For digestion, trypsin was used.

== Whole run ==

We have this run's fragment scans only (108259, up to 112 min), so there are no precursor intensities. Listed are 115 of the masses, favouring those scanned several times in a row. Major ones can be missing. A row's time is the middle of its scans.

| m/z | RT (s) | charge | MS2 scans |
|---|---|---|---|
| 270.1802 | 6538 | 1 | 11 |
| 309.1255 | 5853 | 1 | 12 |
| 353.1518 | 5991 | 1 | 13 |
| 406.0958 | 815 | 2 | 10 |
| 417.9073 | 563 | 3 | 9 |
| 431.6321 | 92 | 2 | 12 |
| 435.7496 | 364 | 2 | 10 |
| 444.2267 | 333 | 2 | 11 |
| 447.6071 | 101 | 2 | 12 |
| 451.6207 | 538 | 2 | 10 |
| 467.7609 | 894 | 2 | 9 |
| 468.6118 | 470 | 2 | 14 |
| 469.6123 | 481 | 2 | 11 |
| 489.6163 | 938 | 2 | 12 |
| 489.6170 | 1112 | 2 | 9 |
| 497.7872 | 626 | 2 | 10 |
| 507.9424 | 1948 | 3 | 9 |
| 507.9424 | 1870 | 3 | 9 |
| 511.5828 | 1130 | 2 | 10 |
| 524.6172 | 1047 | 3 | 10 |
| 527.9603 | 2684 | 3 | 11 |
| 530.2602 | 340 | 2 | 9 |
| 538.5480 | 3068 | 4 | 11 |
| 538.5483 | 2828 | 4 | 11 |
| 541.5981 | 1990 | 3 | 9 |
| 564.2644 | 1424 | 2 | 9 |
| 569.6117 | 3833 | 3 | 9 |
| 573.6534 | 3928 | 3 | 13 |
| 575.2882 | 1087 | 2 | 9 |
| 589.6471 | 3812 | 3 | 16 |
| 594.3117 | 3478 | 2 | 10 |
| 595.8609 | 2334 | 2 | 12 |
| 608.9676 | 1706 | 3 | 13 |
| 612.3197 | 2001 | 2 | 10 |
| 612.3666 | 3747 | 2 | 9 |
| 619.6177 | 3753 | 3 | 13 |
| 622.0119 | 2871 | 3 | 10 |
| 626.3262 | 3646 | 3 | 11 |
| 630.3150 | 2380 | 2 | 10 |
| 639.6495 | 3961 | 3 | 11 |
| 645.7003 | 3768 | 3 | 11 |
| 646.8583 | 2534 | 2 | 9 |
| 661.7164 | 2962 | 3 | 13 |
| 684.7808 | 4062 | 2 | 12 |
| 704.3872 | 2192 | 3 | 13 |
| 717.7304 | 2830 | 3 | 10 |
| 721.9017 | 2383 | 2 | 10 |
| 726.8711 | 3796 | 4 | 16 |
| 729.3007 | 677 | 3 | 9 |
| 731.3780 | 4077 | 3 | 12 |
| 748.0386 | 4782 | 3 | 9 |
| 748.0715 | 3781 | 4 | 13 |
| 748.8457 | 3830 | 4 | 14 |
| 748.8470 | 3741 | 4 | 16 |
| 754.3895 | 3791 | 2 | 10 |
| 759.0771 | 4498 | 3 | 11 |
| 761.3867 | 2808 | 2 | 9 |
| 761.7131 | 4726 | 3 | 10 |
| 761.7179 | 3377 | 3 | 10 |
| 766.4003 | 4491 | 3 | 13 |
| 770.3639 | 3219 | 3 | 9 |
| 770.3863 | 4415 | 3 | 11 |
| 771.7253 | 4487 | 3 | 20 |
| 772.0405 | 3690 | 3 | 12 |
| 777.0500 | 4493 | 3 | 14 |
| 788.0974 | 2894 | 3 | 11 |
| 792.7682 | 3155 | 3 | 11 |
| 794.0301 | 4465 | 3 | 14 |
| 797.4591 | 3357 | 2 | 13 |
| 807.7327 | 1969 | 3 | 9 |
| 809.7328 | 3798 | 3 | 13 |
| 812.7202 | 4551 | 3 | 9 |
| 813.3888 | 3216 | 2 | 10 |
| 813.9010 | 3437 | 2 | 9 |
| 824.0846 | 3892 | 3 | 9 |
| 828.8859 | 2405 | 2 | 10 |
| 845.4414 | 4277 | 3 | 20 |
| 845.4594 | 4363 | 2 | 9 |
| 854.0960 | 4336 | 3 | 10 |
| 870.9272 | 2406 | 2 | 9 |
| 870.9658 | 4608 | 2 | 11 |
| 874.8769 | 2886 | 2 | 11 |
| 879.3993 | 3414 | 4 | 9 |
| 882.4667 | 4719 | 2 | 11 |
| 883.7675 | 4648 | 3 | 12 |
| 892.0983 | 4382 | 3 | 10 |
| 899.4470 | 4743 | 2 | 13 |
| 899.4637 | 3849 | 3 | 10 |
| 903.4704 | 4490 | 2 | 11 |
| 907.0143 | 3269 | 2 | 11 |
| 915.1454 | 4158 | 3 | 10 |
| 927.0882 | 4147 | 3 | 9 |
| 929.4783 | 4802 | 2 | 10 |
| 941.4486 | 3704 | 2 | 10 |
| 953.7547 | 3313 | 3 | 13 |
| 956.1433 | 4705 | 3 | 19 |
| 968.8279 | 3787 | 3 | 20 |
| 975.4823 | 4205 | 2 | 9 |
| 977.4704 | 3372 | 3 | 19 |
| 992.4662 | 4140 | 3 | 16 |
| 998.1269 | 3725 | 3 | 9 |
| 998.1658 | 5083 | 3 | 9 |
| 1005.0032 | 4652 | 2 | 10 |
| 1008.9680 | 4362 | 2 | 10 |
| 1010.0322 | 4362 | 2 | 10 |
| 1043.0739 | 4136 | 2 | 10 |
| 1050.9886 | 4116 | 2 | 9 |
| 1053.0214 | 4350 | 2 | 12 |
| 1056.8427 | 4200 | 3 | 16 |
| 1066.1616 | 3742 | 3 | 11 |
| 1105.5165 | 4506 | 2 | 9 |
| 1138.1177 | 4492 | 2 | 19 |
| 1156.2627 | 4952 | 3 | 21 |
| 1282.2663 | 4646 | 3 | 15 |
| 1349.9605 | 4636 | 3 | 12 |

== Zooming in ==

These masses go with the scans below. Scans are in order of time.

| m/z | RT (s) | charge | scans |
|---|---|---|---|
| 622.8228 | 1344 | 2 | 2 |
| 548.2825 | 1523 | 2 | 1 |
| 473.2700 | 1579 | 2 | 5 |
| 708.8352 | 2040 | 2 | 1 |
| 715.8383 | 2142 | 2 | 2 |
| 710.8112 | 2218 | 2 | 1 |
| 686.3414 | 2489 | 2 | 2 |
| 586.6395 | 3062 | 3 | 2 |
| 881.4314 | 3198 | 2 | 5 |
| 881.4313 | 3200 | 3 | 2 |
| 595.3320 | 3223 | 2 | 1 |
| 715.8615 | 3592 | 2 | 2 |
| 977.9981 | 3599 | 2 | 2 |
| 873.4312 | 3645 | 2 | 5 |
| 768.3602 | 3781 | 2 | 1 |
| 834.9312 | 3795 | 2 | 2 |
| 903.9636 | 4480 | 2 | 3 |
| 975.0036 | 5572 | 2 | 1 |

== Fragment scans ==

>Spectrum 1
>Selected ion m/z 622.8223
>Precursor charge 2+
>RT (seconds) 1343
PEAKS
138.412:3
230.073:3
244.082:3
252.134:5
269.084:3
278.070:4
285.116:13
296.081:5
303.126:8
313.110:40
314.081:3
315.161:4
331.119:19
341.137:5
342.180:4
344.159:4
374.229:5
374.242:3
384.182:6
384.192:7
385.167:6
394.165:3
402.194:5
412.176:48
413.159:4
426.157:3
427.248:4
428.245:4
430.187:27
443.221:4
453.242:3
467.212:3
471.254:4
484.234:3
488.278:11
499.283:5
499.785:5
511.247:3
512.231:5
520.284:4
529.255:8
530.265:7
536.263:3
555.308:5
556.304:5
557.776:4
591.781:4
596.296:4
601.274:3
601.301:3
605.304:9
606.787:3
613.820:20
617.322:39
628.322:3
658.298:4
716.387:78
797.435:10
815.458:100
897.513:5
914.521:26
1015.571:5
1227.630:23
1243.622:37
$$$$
Match: DNTVVVENINK
Conf.: high, 99%
Fragment annotation:
y3: 374.242
y4: 488.278
y5: 617.322
y6: 716.387
y7: 815.458
y8: 914.521
y9: 1015.571
b2: 230.073
b3: 331.119
b4: 430.187
b5: 529.255
b6: 628.322
y4-17: 471.254
y7-18: 797.435
y8-17: 897.513
y9-18^2: 499.283
y9-17^2: 499.785
y10-18^2: 556.304
b3-18: 313.110
b4-18: 412.176
b4-17: 413.159
b5-18: 511.247
b5-17: 512.231
a3: 303.126
a4: 402.194
precursor-18^2: 613.820
internal NTV: 315.161
internal VVVE: 427.248

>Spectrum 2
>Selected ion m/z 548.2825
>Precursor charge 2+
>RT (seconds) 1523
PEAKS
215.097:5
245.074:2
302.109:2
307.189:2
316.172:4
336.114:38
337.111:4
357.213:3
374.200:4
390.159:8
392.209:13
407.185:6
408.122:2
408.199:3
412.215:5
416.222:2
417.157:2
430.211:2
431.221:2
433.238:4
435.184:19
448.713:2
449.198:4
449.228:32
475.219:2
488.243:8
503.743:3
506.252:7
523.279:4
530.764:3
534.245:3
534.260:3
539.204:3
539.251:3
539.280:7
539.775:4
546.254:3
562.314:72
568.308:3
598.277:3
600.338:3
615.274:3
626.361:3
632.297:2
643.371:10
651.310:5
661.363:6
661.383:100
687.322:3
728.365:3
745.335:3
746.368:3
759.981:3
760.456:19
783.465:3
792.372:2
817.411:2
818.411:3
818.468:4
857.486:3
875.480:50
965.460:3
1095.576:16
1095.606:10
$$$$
Match: GYDVVLGTGSK
Conf.: high, 99%
Fragment annotation:
y4: 392.209
y5: 449.228
y6: 562.314
y7: 661.383
y8: 760.456
y9: 875.480
b3: 336.114
b4: 435.184
b5: 534.260
y4-18: 374.200
y5-18: 431.221
y7-18: 643.371
y9-18: 857.486
precursor-18^2: 539.280
precursor-17^2: 539.775

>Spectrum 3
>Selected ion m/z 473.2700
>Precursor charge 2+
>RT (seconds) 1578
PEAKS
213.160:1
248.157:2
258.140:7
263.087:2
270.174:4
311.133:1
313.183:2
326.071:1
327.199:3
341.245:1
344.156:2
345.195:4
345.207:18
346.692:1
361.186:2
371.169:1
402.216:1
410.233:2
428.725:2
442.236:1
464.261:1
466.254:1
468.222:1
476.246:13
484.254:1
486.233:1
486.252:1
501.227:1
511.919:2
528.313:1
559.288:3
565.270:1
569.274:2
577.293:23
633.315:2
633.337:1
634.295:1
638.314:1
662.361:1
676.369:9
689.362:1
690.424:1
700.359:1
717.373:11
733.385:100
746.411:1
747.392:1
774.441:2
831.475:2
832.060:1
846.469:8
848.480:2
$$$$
Match: no confident match

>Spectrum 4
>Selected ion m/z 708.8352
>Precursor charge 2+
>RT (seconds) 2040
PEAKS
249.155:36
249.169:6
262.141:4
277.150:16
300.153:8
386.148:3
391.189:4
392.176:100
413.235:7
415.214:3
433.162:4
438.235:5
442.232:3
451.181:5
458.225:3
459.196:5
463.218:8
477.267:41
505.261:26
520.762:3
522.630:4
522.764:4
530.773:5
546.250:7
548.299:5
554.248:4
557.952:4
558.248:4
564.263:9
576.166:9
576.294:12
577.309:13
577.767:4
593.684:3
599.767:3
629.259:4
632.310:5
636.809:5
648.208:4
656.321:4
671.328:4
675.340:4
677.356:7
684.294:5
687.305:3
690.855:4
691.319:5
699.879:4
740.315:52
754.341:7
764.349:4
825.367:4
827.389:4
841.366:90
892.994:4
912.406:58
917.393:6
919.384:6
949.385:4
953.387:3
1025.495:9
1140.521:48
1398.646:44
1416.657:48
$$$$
Match: YIDIATGEYESR
Conf.: high, 99%
Fragment annotation:
y3: 391.189
y4: 554.248
y6: 740.315
y7: 841.366
y8: 912.406
y9: 1025.495
y10: 1140.521
b2: 277.150
b3: 392.176
b4: 505.261
b5: 576.294
b6: 677.356
a2: 249.155
a4: 477.267
a5: 548.299
precursor: 1416.657
internal DIA: 300.153
internal IDIA: 413.235
internal TGEY: 451.181

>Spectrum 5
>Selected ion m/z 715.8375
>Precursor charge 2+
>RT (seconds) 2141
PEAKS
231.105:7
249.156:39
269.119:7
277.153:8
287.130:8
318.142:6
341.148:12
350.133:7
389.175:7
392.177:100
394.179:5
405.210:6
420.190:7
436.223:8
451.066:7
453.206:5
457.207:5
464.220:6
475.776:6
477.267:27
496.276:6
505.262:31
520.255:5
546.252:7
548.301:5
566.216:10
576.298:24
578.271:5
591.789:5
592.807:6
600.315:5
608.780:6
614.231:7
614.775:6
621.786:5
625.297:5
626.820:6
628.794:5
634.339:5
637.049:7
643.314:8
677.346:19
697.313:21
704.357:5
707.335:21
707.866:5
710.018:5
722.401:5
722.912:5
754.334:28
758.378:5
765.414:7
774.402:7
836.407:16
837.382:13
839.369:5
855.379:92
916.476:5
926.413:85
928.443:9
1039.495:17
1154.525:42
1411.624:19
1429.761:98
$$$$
Relative to scan 4, this peptide measures about 14.00 Da heavier. The peaks in common include that scan's b2, b3, b4, b5 and b6. Shifted by that mass: scan 4's y6 to 754.334, y7 to 855.379, y8 to 926.413, y9 to 1039.495, y10 to 1154.525.
Match: YIDIATGEYE[Methyl]SR
Conf.: medium, 70%
Other contenders: YIDIATGE[Methyl]YESR (very low, 10%); YIDIATGEYESR[Methyl] (very low, 5%)
The doubt is over which residue is modified.
Fragment annotation, assuming the first:
y3: 405.210
y5: 697.313
y6: 754.334
y7: 855.379
y8: 926.413
y9: 1039.495
y9^2: 520.255
y10: 1154.525
b2: 277.153
b3: 392.177
b4: 505.262
b5: 576.298
b6: 677.346
y11-18^2: 625.297
a2: 249.156
a4: 477.267
a5: 548.301
precursor-17^2: 707.335
internal GEY: 350.133

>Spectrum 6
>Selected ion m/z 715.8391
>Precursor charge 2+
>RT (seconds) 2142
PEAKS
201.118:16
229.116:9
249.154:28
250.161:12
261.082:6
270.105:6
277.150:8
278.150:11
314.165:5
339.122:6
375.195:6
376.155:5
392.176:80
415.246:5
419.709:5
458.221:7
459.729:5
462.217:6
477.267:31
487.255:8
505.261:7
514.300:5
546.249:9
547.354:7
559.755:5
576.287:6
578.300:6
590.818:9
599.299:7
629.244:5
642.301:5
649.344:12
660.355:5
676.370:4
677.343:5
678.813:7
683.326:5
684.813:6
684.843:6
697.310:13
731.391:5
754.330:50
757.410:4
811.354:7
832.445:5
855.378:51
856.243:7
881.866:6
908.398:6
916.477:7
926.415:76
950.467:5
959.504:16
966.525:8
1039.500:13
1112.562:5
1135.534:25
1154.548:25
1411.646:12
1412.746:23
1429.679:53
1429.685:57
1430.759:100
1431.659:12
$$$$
Match: YIDIATGE[Methyl]YESR
Conf.: low, 40%
Other contenders: YIDIATGEYE[Methyl]SR (low, 40%)
The doubt is over which residue is modified.
Fragment annotation, assuming the first:
y5: 697.310
y6: 754.330
y7: 855.378
y8: 926.415
y9: 1039.500
b2: 277.150
b3: 392.176
b4: 505.261
b6: 677.343
y8-18: 908.398
b4-18: 487.255
a2: 249.154
a4: 477.267

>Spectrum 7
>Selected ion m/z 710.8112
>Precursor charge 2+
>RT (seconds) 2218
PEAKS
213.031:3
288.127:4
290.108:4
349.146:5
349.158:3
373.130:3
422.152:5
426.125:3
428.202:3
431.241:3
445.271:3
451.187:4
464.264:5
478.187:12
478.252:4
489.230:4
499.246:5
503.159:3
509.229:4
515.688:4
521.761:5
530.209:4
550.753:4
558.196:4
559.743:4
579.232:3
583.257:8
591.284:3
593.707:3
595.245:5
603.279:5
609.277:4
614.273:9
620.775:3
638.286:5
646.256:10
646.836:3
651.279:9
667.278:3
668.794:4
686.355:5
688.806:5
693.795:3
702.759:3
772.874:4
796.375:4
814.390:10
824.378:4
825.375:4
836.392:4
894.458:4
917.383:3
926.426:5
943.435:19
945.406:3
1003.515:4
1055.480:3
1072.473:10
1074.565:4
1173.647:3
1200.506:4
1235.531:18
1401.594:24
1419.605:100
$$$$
Match: NAYEESLDHLET
Conf.: high, 99%
Fragment annotation:
y4: 499.246
y5: 614.273
y7: 814.390
y8: 943.435
y9: 1072.473
y10: 1235.531
b3: 349.146
b4: 478.187
b9^2: 530.209
b11^2: 651.279
y7-18: 796.375
internal YEE: 422.152

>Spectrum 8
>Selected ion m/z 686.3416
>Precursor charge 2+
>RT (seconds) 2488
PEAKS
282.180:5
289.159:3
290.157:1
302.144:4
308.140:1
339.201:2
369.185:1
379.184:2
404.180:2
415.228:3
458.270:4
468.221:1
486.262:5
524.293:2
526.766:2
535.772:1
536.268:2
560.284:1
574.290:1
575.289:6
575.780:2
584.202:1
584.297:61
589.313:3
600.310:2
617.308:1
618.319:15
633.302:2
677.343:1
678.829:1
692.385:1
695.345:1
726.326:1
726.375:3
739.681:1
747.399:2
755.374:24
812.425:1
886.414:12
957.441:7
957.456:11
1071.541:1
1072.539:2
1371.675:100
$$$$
Match: GFPIAMHTLDGGR
Conf.: high, 99%
Fragment annotation:
y3: 289.159
y4: 404.180
y6: 618.319
y7: 755.374
y8: 886.414
y9: 957.456
y10^2: 535.772
y11^2: 584.297
b3: 302.144
b4: 415.228
b5: 486.262
b6: 617.308
y6-18: 600.310
y7-18^2: 369.185
y10-18^2: 526.766
y11-18^2: 575.289
y11-17^2: 575.780
a5: 458.270
a6: 589.313
precursor-18^2: 677.343
precursor: 1371.675
internal PIA: 282.180

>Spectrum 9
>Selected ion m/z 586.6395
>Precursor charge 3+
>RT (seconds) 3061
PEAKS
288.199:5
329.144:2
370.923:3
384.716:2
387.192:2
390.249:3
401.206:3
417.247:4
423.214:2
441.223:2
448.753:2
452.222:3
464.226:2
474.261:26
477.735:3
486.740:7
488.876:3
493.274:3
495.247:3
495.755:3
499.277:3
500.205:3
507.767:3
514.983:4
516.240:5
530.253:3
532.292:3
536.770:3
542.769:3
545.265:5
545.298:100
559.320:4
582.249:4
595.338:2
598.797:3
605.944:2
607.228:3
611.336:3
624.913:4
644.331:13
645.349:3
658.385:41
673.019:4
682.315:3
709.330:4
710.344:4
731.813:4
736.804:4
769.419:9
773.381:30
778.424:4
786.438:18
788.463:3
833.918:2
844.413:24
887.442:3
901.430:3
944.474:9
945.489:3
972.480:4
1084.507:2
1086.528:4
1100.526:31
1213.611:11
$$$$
Match: KPGFDVEAQQLAGELR
Conf.: high, 99%
Fragment annotation:
y2: 288.199
y3: 417.247
y4: 474.261
y5: 545.298
y6: 658.385
y7: 786.438
y9^2: 493.274
b5: 545.265
b6: 644.331
b7: 773.381
b7^2: 387.192
b8: 844.413
b9: 972.480
b9^2: 486.740
b10: 1100.526
b11: 1213.611
y7-17: 769.419
y7-18^2: 384.716
y8-18^2: 448.753
b9-18^2: 477.735
b11-17^2: 598.797
a9: 944.474
internal EAQ: 329.144
internal PGFDV: 516.240

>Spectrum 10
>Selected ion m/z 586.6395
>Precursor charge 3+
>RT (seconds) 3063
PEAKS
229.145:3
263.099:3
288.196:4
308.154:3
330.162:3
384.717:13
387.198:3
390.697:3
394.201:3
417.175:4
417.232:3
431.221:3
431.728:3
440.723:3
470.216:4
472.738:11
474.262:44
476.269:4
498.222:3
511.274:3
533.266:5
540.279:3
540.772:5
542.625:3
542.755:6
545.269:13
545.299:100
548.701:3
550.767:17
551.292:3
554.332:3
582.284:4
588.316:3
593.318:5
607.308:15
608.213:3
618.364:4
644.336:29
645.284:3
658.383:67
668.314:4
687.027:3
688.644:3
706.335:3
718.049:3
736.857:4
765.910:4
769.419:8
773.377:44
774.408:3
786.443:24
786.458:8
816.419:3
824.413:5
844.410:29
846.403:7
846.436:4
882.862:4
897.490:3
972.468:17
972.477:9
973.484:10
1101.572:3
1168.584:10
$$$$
The same precursor as scan 9 and at about the same time. The peaks in common include scan 9's b7^2, b8, b9, y2, y4, y5, y6 and y7.
Match: KPGFDVEAQQLAGELR
Conf.: high, 99%
Fragment annotation:
y2: 288.196
y4: 474.262
y5: 545.299
y6: 658.383
y7: 786.443
b5: 545.269
b6: 644.336
b7: 773.377
b7^2: 387.198
b8: 844.410
b9: 972.477
b10^2: 550.767
b11^2: 607.308
y7-17: 769.419
y7-18^2: 384.717
a8: 816.419
internal FD: 263.099
internal PGFD: 417.175
internal PGFDVE: 645.284
b9+i: 973.484

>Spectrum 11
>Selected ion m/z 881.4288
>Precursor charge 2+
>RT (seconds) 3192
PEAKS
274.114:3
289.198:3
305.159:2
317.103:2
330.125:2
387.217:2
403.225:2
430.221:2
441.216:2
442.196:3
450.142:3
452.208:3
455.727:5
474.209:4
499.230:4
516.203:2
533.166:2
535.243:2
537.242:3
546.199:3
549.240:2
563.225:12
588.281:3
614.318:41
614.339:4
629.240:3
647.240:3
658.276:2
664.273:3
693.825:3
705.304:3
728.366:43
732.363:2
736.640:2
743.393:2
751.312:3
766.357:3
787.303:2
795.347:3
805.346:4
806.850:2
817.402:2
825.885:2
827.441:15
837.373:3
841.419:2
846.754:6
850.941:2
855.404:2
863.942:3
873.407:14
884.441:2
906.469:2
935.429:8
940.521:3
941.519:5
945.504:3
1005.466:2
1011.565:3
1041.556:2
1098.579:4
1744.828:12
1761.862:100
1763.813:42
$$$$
Match: M[Oxidation]MNGLTSAIVNPNDLR
Conf.: medium, 75%
Other contenders: MM[Oxidation]NGLTSAIVNPNDLR (very low, 25%)
The doubt is over which residue is modified.
Fragment annotation, assuming the first:
y3: 403.225
y5: 614.318
y6: 728.366
y7: 827.441
y8: 940.521
y9: 1011.565
y10: 1098.579
b4: 450.142
b5: 563.225
b6: 664.273
b7: 751.312
b9: 935.429
b5-64: 499.230
b5-17: 546.199
b6-17: 647.240

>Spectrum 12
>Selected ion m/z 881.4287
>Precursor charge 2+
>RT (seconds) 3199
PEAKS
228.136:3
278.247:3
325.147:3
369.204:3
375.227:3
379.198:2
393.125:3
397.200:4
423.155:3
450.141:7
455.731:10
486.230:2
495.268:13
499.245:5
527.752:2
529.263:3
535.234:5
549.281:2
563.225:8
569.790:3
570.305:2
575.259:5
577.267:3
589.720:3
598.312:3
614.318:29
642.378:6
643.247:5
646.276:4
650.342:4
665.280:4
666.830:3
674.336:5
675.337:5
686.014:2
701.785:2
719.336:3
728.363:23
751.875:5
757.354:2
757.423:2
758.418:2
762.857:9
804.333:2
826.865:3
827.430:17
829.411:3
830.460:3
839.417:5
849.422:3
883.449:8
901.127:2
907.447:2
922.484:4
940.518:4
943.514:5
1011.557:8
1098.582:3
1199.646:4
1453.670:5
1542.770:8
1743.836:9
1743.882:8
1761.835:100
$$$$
Match: M[Oxidation]MNGLTSAIVNPNDLR
Conf.: medium, 65%
Other contenders: MM[Oxidation]NGLTSAIVNPNDLR (very low, 30%)
The doubt is over which residue is modified.
Fragment annotation, assuming the first:
y5: 614.318
y6: 728.363
y7: 827.430
y8: 940.518
y9: 1011.557
y10: 1098.582
y11: 1199.646
b3: 393.125
b4: 450.141
b5: 563.225
b6-18: 646.276
b8-18: 804.333
a5: 535.234

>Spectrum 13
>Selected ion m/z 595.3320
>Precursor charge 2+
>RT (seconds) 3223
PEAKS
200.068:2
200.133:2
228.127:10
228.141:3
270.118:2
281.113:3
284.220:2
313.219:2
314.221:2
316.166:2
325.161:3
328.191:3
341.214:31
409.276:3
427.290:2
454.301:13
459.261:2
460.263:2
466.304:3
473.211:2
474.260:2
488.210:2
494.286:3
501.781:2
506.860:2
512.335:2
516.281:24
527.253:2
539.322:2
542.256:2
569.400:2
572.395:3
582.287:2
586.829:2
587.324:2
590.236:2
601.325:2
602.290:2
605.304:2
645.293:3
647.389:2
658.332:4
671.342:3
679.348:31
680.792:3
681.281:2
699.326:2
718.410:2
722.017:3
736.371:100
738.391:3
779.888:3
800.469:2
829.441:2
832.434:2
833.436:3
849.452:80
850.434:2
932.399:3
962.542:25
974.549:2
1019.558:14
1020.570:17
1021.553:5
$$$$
Match: [Carbamidomethyl]-IGILGYGNLGR
Conf.: fairly high, 85%
Fragment annotation:
y4: 459.261
y5: 516.281
y6: 679.348
y7: 736.371
y8: 849.452
y9: 962.542
y10: 1019.558
b3: 341.214
b4: 454.301
y3-17: 328.191
y8-17: 832.434
a3: 313.219
precursor-17^2: 586.829
y10+i: 1020.570

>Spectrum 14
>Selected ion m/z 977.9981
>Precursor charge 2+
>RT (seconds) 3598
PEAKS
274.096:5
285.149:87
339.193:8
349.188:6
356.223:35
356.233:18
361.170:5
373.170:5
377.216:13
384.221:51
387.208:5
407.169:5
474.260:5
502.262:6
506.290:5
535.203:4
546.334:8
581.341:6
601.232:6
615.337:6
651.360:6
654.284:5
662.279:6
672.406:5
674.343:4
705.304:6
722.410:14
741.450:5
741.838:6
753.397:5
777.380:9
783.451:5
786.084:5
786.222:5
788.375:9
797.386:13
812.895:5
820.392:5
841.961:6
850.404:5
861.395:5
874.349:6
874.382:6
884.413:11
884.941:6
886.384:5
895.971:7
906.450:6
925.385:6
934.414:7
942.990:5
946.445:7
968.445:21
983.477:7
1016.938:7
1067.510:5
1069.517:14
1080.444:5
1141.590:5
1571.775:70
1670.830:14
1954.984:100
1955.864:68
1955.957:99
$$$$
Match: AVNVPVAAYSVSGEYAMVK
Conf.: fairly high, 90%
Fragment annotation:
y3: 377.216
y7: 797.386
y8: 884.413
y9: 983.477
y15: 1571.775
y16: 1670.830
b3: 285.149
b4: 384.221
b8: 722.410
y15-18^2: 777.380
b12-17: 1141.590
a4: 356.223
precursor: 1954.984
internal VSGE: 373.170
internal PVAAY: 502.262

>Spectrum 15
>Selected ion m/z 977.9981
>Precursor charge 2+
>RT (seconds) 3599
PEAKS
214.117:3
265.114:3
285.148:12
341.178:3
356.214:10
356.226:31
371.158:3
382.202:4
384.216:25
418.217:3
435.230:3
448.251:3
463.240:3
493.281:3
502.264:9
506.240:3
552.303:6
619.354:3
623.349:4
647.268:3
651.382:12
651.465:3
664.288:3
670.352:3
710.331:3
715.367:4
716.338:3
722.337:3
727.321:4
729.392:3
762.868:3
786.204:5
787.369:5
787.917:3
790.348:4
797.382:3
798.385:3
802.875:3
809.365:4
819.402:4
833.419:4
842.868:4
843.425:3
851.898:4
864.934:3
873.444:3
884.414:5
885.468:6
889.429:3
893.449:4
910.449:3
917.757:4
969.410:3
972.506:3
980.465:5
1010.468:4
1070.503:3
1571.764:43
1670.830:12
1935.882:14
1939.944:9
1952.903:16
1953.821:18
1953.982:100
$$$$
The same precursor as scan 14 and at about the same time. The peaks in common include scan 14's b3, b4, y7, y8, y15 and y16.
Match: AVNVPVAAYSVSGEYAMVK
Conf.: fairly high, 90%
Fragment annotation:
y4: 448.251
y7: 797.382
y8: 884.414
y10: 1070.503
y15: 1571.764
y16: 1670.830
b3: 285.148
b4: 384.216
b7: 651.382
b9: 885.468
b10: 972.506
y6-18: 722.337
a4: 356.226

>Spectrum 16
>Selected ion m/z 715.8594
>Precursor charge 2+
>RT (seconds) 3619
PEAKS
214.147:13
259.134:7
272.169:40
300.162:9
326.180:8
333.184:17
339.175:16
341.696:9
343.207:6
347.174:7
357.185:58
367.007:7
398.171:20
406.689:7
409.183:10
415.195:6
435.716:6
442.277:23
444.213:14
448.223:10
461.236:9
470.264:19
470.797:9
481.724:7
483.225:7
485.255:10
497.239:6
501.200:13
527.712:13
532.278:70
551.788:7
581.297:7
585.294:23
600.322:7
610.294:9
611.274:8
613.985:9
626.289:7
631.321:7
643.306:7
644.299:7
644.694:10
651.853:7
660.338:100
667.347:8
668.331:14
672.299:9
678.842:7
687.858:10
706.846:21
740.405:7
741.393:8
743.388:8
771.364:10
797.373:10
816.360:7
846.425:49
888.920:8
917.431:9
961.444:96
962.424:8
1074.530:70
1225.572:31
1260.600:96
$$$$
Match: GLWLDWQAQGTR
Conf.: high, 99%
Fragment annotation:
y3: 333.184
y4: 461.236
y5: 532.278
y6: 660.338
y7: 846.425
y8: 961.444
y9: 1074.530
y10: 1260.600
b3: 357.185
b4: 470.264
b5: 585.294
b6: 771.364
y2-17: 259.134
y4-17: 444.213
y6-17: 643.306
y7-17^2: 415.195
y11-17^2: 678.842
b3-18: 339.175
a4: 442.277
precursor-18^2: 706.846

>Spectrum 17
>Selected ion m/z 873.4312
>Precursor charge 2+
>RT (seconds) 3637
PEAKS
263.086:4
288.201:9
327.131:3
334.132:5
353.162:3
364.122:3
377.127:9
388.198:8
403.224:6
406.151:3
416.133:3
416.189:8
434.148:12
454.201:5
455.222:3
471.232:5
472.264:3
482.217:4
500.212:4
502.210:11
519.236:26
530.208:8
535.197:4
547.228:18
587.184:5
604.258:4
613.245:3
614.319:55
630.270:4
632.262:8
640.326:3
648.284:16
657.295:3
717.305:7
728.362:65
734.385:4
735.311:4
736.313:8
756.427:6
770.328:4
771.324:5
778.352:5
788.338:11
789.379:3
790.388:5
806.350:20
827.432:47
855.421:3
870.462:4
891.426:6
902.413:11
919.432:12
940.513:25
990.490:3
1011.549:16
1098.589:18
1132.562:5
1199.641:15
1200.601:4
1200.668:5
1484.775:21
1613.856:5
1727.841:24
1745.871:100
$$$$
Match: MMNGLTSAIVNPNDLR
Conf.: high, 99%
Fragment annotation:
y2: 288.201
y3: 403.224
y5: 614.319
y6: 728.362
y7: 827.432
y8: 940.513
y9: 1011.549
y10: 1098.589
y11: 1199.641
b2: 263.086
b3: 377.127
b4: 434.148
b5: 547.228
b6: 648.284
b7: 735.311
b8: 806.350
b9: 919.432
b11: 1132.562
b4-18: 416.133
b5-17: 530.208
b6-18: 630.270
b7-18: 717.305
b8-18: 788.338
b9-17: 902.413
a5: 519.236
a8: 778.352

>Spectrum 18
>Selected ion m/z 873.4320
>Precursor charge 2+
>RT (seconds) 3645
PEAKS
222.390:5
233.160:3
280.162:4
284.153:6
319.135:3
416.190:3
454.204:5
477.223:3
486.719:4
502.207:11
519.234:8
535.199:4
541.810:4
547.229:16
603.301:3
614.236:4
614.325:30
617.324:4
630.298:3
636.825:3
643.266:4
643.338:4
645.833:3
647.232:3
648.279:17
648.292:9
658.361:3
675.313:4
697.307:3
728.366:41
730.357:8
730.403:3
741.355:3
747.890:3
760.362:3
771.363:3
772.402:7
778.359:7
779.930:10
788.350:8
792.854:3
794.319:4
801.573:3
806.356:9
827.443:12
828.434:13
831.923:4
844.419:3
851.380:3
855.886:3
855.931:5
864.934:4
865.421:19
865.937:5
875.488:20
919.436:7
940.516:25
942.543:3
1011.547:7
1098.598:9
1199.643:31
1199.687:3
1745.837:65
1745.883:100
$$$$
Same precursor as scan 17 and at about the same time. Shared peaks include that scan's b9, y5, y6, y7, y8, y9, y10 and y11.
Match: MMNGLTSAIVNPNDLR
Conf.: fairly high, 90%
Fragment annotation:
y5: 614.325
y6: 728.366
y7: 827.443
y8: 940.516
y9: 1011.547
y10: 1098.598
y11: 1199.643
b5: 547.229
b6: 648.279
b8: 806.356
b9: 919.436
b8-18: 788.350
a8: 778.359
precursor-17^2: 864.934

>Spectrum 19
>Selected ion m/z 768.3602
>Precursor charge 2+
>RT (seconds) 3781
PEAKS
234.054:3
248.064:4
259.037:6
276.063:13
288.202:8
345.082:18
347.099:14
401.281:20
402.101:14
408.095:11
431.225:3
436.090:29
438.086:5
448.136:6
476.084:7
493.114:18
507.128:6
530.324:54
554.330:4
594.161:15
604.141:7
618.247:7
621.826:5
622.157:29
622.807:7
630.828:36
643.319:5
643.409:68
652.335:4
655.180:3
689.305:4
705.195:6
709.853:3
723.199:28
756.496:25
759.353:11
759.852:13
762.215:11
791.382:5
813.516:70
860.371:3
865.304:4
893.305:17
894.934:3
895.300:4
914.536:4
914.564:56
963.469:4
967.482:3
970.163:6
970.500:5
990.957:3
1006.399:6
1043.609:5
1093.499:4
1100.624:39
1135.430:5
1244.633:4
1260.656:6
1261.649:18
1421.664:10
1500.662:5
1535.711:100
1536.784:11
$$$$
Match: no confident match

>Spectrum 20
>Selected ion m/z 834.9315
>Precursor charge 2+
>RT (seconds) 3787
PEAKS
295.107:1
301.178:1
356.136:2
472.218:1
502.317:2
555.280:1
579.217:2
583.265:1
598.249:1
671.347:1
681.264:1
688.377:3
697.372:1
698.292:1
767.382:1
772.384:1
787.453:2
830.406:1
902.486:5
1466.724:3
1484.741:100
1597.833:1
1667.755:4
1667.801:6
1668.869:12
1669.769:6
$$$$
Match: AIPEENLDVADLEIK
Conf.: fairly high, 90%
Fragment annotation:
y4: 502.317
y6: 688.377
y7: 787.453
y8: 902.486
y13: 1484.741
y14: 1597.833
b7: 767.382
y13-18: 1466.724
precursor: 1668.869
internal PEENL: 583.265
internal PEENLD: 698.292

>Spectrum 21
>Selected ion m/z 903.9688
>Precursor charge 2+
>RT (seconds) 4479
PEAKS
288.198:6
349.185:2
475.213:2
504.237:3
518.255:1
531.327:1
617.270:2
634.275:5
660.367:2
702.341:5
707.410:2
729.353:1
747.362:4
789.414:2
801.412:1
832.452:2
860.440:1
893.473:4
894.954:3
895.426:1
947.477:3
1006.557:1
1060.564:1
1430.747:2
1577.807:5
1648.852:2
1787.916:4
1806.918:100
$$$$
Match: SAAFQEIIDTAEKDLR
Conf.: fairly high, 90%
Fragment annotation:
y2: 288.198
y4: 531.327
y5: 660.367
y7: 832.452
y8: 947.477
y9: 1060.564
y12: 1430.747
y13: 1577.807
y13^2: 789.414
y14: 1648.852
b6: 634.275
b7: 747.362
b8: 860.440
b7-18: 729.353
precursor-18^2: 894.954
precursor: 1806.918

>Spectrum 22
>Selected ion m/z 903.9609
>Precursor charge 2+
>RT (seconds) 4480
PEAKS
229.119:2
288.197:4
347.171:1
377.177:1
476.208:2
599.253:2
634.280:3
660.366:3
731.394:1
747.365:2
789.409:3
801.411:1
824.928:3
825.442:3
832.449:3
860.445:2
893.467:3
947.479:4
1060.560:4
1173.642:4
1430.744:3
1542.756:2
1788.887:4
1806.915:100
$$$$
Same precursor as scan 21 and at about the same time. Shared peaks include that scan's b7, b8, y5, y7, y8, y9, y12 and y13^2.
Match: SAAFQEIIDTAEKDLR
Conf.: high, 99%
Fragment annotation:
y5: 660.366
y7: 832.449
y8: 947.479
y9: 1060.560
y10: 1173.642
y12: 1430.744
y13^2: 789.409
y14^2: 824.928
b4: 377.177
b6: 634.280
b7: 747.365
b8: 860.445
precursor: 1806.915
internal AFQ: 347.171

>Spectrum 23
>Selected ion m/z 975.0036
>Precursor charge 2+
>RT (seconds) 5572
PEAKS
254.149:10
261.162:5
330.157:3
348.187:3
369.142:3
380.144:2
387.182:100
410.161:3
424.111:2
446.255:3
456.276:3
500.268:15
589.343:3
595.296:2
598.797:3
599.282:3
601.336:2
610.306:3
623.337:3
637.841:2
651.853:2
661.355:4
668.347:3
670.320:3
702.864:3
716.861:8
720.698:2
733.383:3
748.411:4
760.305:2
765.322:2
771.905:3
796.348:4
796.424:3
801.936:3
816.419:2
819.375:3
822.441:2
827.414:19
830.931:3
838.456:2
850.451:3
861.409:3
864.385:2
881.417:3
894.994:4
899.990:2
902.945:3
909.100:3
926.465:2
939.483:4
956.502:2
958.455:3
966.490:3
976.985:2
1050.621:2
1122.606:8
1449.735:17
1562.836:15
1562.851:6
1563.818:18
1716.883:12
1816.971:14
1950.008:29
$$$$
Match: KIPFFNFEVPTELPGVD
Conf.: low, 50%
Fragment annotation:
y4: 387.182
y5: 500.268
y8: 827.414
y9: 926.465
b9: 1122.606
b12: 1449.735
b13: 1562.836
b15: 1716.883
b11-18^2: 651.853
b12-17^2: 716.861
b15-17^2: 850.451
b16-17^2: 899.990
precursor-17^2: 966.490
internal PGV: 254.149

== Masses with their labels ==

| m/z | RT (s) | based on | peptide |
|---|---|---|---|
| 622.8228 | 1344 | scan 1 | DNTVVVENINK |
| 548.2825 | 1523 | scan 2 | GYDVVLGTGSK |
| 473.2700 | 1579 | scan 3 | unlabelled |
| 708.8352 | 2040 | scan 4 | YIDIATGEYESR |
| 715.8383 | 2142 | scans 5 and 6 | YIDIATGEYE[Methyl]SR (site uncertain) |
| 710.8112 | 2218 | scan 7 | NAYEESLDHLET |
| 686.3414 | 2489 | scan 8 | GFPIAMHTLDGGR |
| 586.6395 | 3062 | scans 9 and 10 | KPGFDVEAQQLAGELR |
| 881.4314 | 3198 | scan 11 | M[Oxidation]MNGLTSAIVNPNDLR (site uncertain) |
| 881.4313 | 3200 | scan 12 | M[Oxidation]MNGLTSAIVNPNDLR (site uncertain) |
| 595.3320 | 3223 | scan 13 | [Carbamidomethyl]-IGILGYGNLGR |
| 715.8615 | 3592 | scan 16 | GLWLDWQAQGTR |
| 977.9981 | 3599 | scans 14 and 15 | AVNVPVAAYSVSGEYAMVK |
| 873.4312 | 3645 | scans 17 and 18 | MMNGLTSAIVNPNDLR |
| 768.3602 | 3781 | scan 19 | unlabelled |
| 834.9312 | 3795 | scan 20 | AIPEENLDVADLEIK |
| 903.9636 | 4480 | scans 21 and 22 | SAAFQEIIDTAEKDLR |
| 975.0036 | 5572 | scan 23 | KIPFFNFEVPTELPGVD (uncertain) |